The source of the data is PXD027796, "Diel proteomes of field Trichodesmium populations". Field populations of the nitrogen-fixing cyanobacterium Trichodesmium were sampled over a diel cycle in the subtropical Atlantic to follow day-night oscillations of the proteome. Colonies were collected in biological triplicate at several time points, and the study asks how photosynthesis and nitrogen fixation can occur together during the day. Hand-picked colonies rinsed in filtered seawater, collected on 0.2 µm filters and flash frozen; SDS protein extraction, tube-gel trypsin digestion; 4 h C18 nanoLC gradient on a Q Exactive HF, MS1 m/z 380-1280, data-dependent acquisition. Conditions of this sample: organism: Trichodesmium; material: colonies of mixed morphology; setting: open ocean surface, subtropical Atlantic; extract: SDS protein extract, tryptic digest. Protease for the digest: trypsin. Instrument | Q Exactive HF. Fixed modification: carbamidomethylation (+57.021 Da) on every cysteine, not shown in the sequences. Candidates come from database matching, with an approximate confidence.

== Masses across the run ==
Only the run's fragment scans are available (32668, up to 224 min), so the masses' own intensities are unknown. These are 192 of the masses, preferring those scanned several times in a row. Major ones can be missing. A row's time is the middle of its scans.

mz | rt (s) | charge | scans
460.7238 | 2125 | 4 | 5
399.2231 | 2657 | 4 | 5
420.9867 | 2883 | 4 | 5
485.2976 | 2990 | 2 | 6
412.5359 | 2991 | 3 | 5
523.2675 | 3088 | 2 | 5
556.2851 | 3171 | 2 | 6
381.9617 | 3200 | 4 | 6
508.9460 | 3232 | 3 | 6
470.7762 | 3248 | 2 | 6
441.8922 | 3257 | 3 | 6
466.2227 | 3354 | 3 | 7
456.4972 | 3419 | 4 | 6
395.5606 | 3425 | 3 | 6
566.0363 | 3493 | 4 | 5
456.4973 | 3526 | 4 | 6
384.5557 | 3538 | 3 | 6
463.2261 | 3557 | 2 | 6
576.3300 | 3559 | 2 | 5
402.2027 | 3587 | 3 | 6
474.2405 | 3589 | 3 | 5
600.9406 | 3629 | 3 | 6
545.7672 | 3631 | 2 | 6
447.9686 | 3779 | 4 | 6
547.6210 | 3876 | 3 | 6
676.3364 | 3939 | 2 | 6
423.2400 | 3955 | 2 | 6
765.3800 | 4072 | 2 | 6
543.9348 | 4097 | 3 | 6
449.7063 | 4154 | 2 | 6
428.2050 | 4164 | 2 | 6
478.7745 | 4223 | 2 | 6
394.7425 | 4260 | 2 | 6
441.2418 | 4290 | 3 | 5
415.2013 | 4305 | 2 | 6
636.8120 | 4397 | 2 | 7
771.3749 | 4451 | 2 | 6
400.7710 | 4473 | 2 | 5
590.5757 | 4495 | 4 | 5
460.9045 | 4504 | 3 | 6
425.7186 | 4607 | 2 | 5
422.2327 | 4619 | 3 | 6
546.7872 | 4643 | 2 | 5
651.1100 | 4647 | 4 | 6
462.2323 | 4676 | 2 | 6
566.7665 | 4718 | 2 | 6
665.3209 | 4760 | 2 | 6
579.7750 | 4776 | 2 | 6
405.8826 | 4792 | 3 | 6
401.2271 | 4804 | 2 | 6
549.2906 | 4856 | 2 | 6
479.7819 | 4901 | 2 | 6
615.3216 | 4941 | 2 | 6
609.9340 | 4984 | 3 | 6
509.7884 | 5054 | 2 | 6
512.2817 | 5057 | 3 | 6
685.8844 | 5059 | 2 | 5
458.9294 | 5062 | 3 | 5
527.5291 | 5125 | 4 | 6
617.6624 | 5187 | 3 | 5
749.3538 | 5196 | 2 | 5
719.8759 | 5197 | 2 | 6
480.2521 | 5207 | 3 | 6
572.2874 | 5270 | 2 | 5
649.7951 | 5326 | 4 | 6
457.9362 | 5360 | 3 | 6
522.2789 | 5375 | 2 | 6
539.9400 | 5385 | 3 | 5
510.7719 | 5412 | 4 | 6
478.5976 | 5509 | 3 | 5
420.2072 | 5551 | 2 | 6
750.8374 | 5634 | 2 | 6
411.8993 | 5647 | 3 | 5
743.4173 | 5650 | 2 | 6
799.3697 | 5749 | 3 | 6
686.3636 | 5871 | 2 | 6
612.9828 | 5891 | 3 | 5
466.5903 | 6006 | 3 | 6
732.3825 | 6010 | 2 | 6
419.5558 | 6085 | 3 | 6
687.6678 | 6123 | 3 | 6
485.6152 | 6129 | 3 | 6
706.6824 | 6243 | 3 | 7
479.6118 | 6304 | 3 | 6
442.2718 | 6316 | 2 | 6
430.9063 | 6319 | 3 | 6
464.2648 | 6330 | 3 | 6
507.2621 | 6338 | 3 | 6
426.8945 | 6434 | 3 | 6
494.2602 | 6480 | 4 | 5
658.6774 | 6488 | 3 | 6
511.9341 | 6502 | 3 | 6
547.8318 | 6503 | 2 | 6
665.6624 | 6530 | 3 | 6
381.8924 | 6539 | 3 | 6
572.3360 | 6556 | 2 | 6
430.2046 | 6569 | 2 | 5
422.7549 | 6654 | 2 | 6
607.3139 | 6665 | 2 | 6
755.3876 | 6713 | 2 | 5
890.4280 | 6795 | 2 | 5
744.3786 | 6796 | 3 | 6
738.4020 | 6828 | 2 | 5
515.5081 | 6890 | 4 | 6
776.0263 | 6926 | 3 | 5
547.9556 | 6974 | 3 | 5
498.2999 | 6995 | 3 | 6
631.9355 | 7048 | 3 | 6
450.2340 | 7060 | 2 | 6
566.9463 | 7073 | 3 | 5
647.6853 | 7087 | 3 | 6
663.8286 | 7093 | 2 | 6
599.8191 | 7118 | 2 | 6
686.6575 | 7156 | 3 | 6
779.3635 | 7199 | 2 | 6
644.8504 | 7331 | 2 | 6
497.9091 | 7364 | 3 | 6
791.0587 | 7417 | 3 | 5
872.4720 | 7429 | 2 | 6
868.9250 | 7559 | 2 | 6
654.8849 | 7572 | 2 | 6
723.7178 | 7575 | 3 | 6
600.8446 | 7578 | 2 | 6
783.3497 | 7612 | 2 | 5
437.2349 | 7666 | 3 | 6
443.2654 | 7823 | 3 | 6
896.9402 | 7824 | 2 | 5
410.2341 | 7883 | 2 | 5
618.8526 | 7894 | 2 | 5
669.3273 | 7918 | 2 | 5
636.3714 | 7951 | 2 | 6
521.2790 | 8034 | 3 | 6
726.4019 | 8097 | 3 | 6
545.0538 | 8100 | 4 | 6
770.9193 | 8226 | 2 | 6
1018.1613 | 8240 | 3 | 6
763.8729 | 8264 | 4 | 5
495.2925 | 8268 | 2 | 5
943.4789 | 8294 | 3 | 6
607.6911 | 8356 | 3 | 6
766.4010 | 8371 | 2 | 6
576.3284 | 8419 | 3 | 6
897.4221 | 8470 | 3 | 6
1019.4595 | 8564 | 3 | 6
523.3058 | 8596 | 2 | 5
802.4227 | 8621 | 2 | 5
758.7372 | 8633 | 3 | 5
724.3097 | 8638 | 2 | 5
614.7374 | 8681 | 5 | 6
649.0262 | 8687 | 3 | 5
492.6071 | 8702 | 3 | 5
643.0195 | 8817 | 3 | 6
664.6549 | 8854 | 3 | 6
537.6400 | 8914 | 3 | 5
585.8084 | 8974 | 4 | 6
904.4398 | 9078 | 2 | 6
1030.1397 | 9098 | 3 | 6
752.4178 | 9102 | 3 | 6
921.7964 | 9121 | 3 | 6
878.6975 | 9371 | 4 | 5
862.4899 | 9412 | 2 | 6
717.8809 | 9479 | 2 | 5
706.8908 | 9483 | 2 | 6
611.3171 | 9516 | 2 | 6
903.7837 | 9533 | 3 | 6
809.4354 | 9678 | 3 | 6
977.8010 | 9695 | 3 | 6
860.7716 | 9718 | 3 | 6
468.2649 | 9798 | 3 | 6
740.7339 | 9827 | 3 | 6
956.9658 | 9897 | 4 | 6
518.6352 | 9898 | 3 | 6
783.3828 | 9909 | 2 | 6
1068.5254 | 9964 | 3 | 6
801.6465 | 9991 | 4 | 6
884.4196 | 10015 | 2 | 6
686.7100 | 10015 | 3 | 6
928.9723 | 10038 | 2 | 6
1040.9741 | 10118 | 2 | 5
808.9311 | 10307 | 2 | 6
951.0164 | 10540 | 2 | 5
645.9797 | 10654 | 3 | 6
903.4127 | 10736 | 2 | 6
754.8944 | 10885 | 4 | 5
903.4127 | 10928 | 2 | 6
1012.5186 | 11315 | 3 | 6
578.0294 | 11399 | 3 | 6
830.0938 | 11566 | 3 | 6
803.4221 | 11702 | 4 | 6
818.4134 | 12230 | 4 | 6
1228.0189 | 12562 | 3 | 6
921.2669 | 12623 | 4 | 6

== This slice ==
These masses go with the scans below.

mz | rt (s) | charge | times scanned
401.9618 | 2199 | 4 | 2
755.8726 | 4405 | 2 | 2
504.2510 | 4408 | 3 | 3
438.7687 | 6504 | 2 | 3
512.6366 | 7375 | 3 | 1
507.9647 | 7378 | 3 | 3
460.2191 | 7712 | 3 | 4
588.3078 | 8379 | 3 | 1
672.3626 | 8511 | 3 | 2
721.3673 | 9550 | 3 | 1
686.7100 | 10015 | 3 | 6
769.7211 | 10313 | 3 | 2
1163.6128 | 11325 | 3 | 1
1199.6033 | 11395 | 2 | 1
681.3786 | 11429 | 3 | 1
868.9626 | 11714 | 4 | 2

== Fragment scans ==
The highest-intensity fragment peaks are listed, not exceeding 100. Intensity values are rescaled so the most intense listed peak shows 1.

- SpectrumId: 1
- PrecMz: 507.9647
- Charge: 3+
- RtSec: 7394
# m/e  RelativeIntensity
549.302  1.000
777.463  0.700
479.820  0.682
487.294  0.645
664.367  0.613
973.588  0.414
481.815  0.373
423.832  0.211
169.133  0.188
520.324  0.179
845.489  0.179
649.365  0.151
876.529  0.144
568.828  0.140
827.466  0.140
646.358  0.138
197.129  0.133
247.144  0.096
Peptide candidates:
* SGIKYPVIVRFDK [very likely]
Ion assignments: 777.463 (y6), 876.529 (y7), 973.588 (y8), 487.294 (y8(2+)), 568.828 (y9(2+)), 549.302 (b5), 646.358 (b6), 169.133 (int(PV-CO)), 197.129 (int(PV))

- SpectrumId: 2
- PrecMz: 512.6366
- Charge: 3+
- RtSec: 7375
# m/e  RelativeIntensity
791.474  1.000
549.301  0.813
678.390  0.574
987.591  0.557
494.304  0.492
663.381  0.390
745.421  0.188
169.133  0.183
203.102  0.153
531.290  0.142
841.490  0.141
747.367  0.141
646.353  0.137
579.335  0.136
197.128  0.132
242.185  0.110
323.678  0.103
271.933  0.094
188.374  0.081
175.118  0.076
Peptide candidates:
* SGIKYPVIVRFD[Methyl]K [long shot]
* SGIKYPVIVR[Methyl]FDK [long shot]
The site of the modification is ambiguous.
Ion assignments for the first candidate: 678.390 (y5), 791.474 (y6), 987.591 (y8), 494.304 (y8(2+)), 549.301 (b5), 646.353 (b6), 323.678 (b6(2+)), 745.421 (b7), 531.290 (b5-H2O), 169.133 (int(PV-CO)), 197.128 (int(PV)), 242.185 (int(IK))

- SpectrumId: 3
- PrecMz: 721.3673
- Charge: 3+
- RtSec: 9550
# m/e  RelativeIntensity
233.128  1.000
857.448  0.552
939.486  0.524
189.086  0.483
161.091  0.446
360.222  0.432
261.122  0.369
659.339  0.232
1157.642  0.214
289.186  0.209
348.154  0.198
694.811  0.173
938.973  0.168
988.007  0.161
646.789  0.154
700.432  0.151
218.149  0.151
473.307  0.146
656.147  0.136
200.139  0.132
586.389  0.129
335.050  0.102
Peptide candidates:
* TSPYSFQGHGESALNLLAAAK [near certain]
Ion assignments: 218.149 (y2), 289.186 (y3), 360.222 (y4), 473.307 (y5), 586.389 (y6), 700.432 (y7), 1157.642 (y12), 857.448 (y17(2+)), 938.973 (y18(2+)), 189.086 (b2), 200.139 (y2-H2O), 161.091 (a2), 233.128 (int(PY-CO)), 261.122 (int(PY)), 348.154 (int(SPY))

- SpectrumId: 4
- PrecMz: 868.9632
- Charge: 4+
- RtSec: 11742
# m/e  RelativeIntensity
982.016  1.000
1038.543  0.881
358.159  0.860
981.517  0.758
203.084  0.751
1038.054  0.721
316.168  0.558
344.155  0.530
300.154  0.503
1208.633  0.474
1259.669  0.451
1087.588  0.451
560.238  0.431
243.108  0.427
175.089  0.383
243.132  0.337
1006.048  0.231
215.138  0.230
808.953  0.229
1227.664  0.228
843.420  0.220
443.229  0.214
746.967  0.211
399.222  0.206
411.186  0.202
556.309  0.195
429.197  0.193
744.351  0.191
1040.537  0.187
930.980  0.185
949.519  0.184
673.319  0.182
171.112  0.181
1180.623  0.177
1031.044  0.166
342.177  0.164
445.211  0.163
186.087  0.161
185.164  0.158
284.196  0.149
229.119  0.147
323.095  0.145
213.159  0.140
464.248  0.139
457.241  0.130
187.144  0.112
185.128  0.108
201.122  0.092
Peptide candidates:
* AMLEDIAVLTGGQVITEDAGLKLENAKLDM[Oxidation]LGK [very likely]
Ion assignments: 464.248 (y4), 808.953 (y15(2+)), 930.980 (y17(2+)), 981.517 (y18(2+)), 1038.054 (y19(2+)), 1087.588 (y20(2+)), 1208.633 (y23(2+)), 203.084 (b2), 316.168 (b3), 445.211 (b4), 560.238 (b5), 673.319 (b6), 744.351 (b7), 843.420 (b8), 1006.048 (y19-CH4SO(2+)), 175.089 (a2), 243.108 (int(GGQ)), 284.196 (int(IAV)), 300.154 (int(DIA)), 342.177 (int(GGQV)), 344.155 (int(TGGQ)), 358.159 (int(LED)), 399.222 (int(DIAV)), 429.197 (int(EDIA)), 982.016 (y18(2+)+i)

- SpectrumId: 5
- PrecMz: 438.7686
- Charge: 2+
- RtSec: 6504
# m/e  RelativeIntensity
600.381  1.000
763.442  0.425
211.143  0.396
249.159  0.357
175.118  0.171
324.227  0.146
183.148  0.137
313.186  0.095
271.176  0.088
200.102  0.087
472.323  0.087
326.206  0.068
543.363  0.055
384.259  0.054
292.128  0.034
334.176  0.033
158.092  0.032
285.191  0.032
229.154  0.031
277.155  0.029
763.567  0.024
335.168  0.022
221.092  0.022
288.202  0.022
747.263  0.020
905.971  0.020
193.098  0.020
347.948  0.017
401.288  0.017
Peptide candidates:
* IYGAALIR [near certain]
Ion assignments: 175.118 (y1), 288.202 (y2), 401.288 (y3), 472.323 (y4), 543.363 (y5), 600.381 (y6), 763.442 (y7), 277.155 (b2), 334.176 (b3), 158.092 (y1-NH3), 271.176 (y2-NH3), 384.259 (y3-NH3), 249.159 (a2), 193.098 (int(YG-CO)), 200.102 (int(GAA)), 221.092 (int(YG)), 292.128 (int(YGA)), 313.186 (int(GAAL))

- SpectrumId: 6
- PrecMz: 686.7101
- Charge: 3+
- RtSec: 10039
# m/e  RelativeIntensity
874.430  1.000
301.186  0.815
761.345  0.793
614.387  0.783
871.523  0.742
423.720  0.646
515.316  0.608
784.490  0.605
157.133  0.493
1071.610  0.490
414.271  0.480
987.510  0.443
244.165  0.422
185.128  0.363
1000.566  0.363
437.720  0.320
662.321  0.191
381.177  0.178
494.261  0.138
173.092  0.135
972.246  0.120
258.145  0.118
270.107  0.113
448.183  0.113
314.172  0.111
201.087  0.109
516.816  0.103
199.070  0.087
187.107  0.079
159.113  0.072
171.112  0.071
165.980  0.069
Peptide candidates:
* ALEKGM[Oxidation]DILAESVAVTLGPK [near certain]
Ion assignments: 244.165 (y2), 301.186 (y3), 414.271 (y4), 515.316 (y5), 614.387 (y6), 784.490 (y8), 871.523 (y9), 1000.566 (y10), 1071.610 (y11), 185.128 (b2), 314.172 (b3), 761.345 (b7), 381.177 (b7(2+)), 874.430 (b8), 437.720 (b8(2+)), 987.510 (b9), 494.261 (b9(2+)), 157.133 (a2), 159.113 (int(SV-CO)), 171.112 (int(VA)), 173.092 (int(AE-CO)), 187.107 (int(SV)), 201.087 (int(AE)), 258.145 (int(EK)), 448.183 (int(KGM[Oxidation]D))

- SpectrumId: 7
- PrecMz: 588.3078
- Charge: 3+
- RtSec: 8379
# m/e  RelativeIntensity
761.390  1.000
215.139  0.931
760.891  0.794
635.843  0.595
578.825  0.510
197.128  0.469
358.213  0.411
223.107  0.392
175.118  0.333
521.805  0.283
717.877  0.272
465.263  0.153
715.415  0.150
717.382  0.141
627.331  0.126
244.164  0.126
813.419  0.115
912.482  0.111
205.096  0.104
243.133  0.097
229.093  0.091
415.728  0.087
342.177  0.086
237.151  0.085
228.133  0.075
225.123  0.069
Peptide candidates:
* ELSYNNLVDLEAARR [near certain]
Ion assignments: 175.118 (y1), 237.151 (y4(2+)), 715.415 (y6), 358.213 (y6(2+)), 415.728 (y7(2+)), 465.263 (y8(2+)), 521.805 (y9(2+)), 578.825 (y10(2+)), 635.843 (y11(2+)), 717.382 (y12(2+)), 760.891 (y13(2+)), 243.133 (b2), 813.419 (y7-NH3), 912.482 (y8-NH3), 627.331 (y11-NH3(2+)), 225.123 (b2-H2O), 215.139 (a2), 228.133 (int(NL)), 229.093 (int(NN)), 342.177 (int(NNL)), 761.390 (y13(2+)+i)

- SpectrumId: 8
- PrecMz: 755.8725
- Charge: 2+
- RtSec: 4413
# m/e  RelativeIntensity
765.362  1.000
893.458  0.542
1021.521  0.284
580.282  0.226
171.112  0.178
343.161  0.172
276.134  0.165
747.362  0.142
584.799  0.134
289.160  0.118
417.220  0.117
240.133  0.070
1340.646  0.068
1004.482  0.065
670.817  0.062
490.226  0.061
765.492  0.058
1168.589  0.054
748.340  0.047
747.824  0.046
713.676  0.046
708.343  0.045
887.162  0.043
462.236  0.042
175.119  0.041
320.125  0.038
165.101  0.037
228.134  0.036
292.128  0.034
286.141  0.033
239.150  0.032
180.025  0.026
Peptide candidates:
* GLGDFQKGQYQNR [near certain]
Ion assignments: 175.119 (y1), 289.160 (y2), 417.220 (y3), 580.282 (y4), 708.343 (y5), 765.362 (y6), 893.458 (y7), 1021.521 (y8), 1168.589 (y9), 584.799 (y9(2+)), 1340.646 (y11), 670.817 (y11(2+)), 171.112 (b2), 228.134 (b3), 343.161 (b4), 490.226 (b5), 748.340 (y6-NH3), 1004.482 (y8-NH3), 462.236 (a5), 747.362 (precursor-NH3(2+)), 276.134 (int(FQ)), 286.141 (int(LGD)), 292.128 (int(QY)), 320.125 (int(GDF))

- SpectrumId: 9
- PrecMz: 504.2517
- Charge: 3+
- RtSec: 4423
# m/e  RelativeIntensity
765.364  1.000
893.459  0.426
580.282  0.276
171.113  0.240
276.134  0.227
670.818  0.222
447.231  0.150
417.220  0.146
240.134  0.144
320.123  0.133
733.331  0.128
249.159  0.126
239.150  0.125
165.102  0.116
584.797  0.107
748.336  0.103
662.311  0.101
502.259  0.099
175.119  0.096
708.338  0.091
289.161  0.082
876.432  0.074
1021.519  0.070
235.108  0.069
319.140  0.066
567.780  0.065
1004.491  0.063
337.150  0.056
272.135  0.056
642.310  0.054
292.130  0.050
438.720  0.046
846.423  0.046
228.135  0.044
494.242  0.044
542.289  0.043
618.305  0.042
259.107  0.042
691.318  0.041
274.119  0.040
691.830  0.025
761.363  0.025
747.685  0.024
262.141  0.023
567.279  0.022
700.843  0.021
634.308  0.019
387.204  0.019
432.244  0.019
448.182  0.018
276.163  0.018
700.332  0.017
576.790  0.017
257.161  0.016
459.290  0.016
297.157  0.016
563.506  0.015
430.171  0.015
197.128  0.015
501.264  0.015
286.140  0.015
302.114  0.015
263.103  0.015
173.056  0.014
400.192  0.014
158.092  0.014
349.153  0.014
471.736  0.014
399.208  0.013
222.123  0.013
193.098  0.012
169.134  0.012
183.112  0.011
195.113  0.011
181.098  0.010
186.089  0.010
Same neutral mass as scan 8, at another charge and at about the same time. The peaks in common include scan 8's y3, y4, y5, y6, y7, y8, y9(2+) and y11(2+).
Peptide candidates:
* GLGDFQKGQYQNR [near certain]
Ion assignments: 175.119 (y1), 289.161 (y2), 417.220 (y3), 580.282 (y4), 708.338 (y5), 765.364 (y6), 893.459 (y7), 447.231 (y7(2+)), 1021.519 (y8), 584.797 (y9(2+)), 642.310 (y10(2+)), 670.818 (y11(2+)), 171.113 (b2), 228.135 (b3), 158.092 (y1-NH3), 272.135 (y2-NH3), 399.208 (y3-H2O), 400.192 (y3-NH3), 691.318 (y5-NH3), 748.336 (y6-NH3), 876.432 (y7-NH3), 438.720 (y7-NH3(2+)), 1004.491 (y8-NH3), 662.311 (y11-NH3(2+)), 173.056 (int(GD)), 186.089 (int(GQ)), 235.108 (int(DF-CO)), 257.161 (int(QK)), 263.103 (int(DF)), 276.134 (int(FQ)), 286.140 (int(LGD)), 292.130 (int(QY)), 320.123 (int(GDF)), 349.153 (int(GQY)), 448.182 (int(GDFQ))

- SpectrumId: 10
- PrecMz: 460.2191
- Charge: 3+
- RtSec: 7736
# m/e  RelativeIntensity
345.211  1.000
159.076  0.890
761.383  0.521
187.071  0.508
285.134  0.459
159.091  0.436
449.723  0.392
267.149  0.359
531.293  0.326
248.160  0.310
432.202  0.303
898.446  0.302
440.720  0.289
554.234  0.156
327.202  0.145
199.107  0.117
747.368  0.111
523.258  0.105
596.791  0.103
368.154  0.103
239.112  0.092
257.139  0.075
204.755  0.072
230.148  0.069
Peptide candidates: no peptide assigned

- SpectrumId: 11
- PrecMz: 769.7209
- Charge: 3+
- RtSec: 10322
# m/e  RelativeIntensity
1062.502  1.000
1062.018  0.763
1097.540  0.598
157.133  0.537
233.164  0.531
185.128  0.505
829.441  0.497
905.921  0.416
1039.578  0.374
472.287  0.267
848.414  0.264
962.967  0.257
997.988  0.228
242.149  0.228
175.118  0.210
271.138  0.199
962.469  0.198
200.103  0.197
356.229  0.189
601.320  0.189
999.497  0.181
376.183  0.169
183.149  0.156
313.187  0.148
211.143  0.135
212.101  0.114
Peptide candidates:
* IAGAALDVYENEPLEVESPLR plus a sodium ion in place of a proton (+21.982 Da), site not determined [very likely]
Ion assignments: 175.118 (y1), 472.287 (y4), 829.441 (y7), 1039.578 (y9), 848.414 (y14(2+)), 905.921 (y15(2+)), 962.469 (y16(2+)), 997.988 (y17(2+)), 1062.018 (y19(2+)), 1097.540 (y20(2+)), 185.128 (b2), 242.149 (b3), 313.187 (b4), 157.133 (a2), 183.149 (int(PL-CO)), 200.103 (int(AGA)), 211.143 (int(PL)), 271.138 (int(AGAA)), 962.967 (y16(2+)+i)

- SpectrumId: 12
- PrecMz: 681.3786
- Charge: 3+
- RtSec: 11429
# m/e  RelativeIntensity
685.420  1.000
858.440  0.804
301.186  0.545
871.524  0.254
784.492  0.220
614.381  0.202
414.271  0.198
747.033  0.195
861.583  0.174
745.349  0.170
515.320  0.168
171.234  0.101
Compared with scan 6, this peptide measures about 15.99 Da lighter. Shared peaks include that scan's y3, y4, y5, y6, y8 and y9. Shifted by that mass: that scan's b7 to 745.349, b8 to 858.440.
Peptide candidates:
* ALEKGMDILAESVAVTLGPK [very likely]
Ion assignments: 301.186 (y3), 414.271 (y4), 515.320 (y5), 614.381 (y6), 685.420 (y7), 784.492 (y8), 871.524 (y9), 745.349 (b7), 858.440 (b8)

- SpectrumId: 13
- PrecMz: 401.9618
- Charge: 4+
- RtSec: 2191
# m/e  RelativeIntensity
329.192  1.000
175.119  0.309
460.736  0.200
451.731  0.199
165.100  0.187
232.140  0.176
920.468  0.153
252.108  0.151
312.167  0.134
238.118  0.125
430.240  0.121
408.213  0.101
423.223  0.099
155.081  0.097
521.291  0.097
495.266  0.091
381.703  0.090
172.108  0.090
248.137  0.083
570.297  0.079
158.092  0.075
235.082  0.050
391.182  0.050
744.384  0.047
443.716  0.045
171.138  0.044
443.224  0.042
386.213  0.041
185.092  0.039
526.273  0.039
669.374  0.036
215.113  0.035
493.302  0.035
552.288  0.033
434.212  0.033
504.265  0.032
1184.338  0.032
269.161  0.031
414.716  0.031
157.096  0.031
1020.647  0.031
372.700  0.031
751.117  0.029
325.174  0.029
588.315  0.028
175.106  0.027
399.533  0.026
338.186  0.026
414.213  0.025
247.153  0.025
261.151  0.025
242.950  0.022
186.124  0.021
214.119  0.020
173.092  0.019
Peptide candidates:
* NHRLPGSTGPGTTPGR [near certain]
Ion assignments: 175.119 (y1), 232.140 (y2), 329.192 (y3), 165.100 (y3(2+)), 430.240 (y4), 588.315 (y6), 252.108 (b2), 408.213 (b3), 521.291 (b4), 261.151 (b4(2+)), 338.186 (b6(2+)), 381.703 (b7(2+)), 920.468 (b9), 460.736 (b9(2+)), 158.092 (y1-NH3), 215.113 (y2-NH3), 312.167 (y3-NH3), 570.297 (y6-H2O), 235.082 (b2-NH3), 391.182 (b3-NH3), 504.265 (b4-NH3), 744.384 (b7-H2O), 372.700 (b7-H2O(2+)), 423.223 (b8-H2O(2+)), 451.731 (b9-H2O(2+)), 155.081 (int(PG))

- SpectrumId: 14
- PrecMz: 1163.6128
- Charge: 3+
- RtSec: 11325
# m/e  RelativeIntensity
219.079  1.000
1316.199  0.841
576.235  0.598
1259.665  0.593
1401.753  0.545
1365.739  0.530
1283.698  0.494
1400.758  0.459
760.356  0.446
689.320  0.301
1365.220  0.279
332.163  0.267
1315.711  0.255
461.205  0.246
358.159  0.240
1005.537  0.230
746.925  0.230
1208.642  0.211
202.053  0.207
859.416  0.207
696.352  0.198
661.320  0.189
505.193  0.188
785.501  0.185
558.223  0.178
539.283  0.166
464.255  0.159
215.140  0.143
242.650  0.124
Against scan 4, this peptide measures about 15.99 Da heavier. Shared peaks include scan 4's y4 and y23(2+). Moved by the same mass: that scan's b2 to 219.079, b3 to 332.163, b4 to 461.205, b5 to 576.235, b6 to 689.320.
Peptide candidates:
* AM[Oxidation]LEDIAVLTGGQVITEDAGLKLENAKLDM[Oxidation]LGK [very likely]
Ion assignments: 464.255 (y4), 1005.537 (y9), 1208.642 (y23(2+)), 1315.711 (y25(2+)), 1365.220 (y26(2+)), 1400.758 (y27(2+)), 219.079 (b2), 332.163 (b3), 461.205 (b4), 576.235 (b5), 689.320 (b6), 760.356 (b7), 859.416 (b8), 1283.698 (y25-CH4SO(2+)), 558.223 (b5-H2O), 696.352 (b7-CH4SO), 661.320 (a6), 215.140 (int(LT)), 358.159 (int(LED)), 505.193 (int(M[Oxidation]LED))

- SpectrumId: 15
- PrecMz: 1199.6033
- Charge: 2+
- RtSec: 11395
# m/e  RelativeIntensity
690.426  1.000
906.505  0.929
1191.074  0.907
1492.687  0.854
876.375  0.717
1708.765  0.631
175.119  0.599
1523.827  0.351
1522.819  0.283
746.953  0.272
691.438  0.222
Peptide candidates:
* LTYYTPDYIPKDTDLLAAFR plus a sodium ion in place of a proton (+21.982 Da), site not determined [toss-up]
Ion assignments: 175.119 (y1), 690.426 (y6), 906.505 (y8), 1522.819 (y13), 876.375 (b7), 1492.687 (b12), 1708.765 (b14), 1191.074 (precursor-NH3(2+)), 1523.827 (y13+i)

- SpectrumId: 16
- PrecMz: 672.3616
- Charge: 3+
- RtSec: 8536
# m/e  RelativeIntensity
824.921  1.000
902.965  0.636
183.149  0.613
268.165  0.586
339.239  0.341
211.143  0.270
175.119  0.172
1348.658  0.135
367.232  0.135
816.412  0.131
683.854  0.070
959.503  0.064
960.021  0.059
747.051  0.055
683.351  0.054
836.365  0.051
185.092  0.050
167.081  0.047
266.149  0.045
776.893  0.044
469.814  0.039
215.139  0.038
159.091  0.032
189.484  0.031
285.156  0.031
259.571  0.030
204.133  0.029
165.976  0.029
Peptide candidates:
* PIGVPSVPYRLPGSQYER [very likely]
Ion assignments: 175.119 (y1), 683.351 (y11(2+)), 824.921 (y14(2+)), 902.965 (y16(2+)), 959.503 (y17(2+)), 211.143 (b2), 268.165 (b3), 367.232 (b4), 1348.658 (y11-NH3), 816.412 (y14-NH3(2+)), 183.149 (a2), 339.239 (a4), 167.081 (int(PS-H2O)), 185.092 (int(PS)), 683.854 (y11(2+)+i)

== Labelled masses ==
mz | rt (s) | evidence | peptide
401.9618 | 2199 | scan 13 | NHRLPGSTGPGTTPGR
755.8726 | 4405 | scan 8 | GLGDFQKGQYQNR
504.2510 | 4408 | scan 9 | GLGDFQKGQYQNR
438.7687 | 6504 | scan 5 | IYGAALIR
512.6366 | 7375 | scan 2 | SGIKYPVIVRFD[Methyl]K (only a guess)
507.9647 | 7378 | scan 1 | SGIKYPVIVRFDK
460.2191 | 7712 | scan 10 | unknown
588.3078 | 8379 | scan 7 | ELSYNNLVDLEAARR
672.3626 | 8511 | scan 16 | PIGVPSVPYRLPGSQYER
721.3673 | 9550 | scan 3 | TSPYSFQGHGESALNLLAAAK
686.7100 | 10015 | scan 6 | ALEKGM[Oxidation]DILAESVAVTLGPK
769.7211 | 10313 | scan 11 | IAGAALDVYENEPLEVESPLR + a sodium ion in place of a proton (+21.982 Da) (site open)
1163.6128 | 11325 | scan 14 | AM[Oxidation]LEDIAVLTGGQVITEDAGLKLENAKLDM[Oxidation]LGK
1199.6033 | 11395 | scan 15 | LTYYTPDYIPKDTDLLAAFR and a sodium ion in place of a proton (+21.982 Da), position not fixed by the fragments (only a guess)
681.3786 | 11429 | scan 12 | ALEKGMDILAESVAVTLGPK
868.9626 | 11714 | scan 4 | AMLEDIAVLTGGQVITEDAGLKLENAKLDM[Oxidation]LGK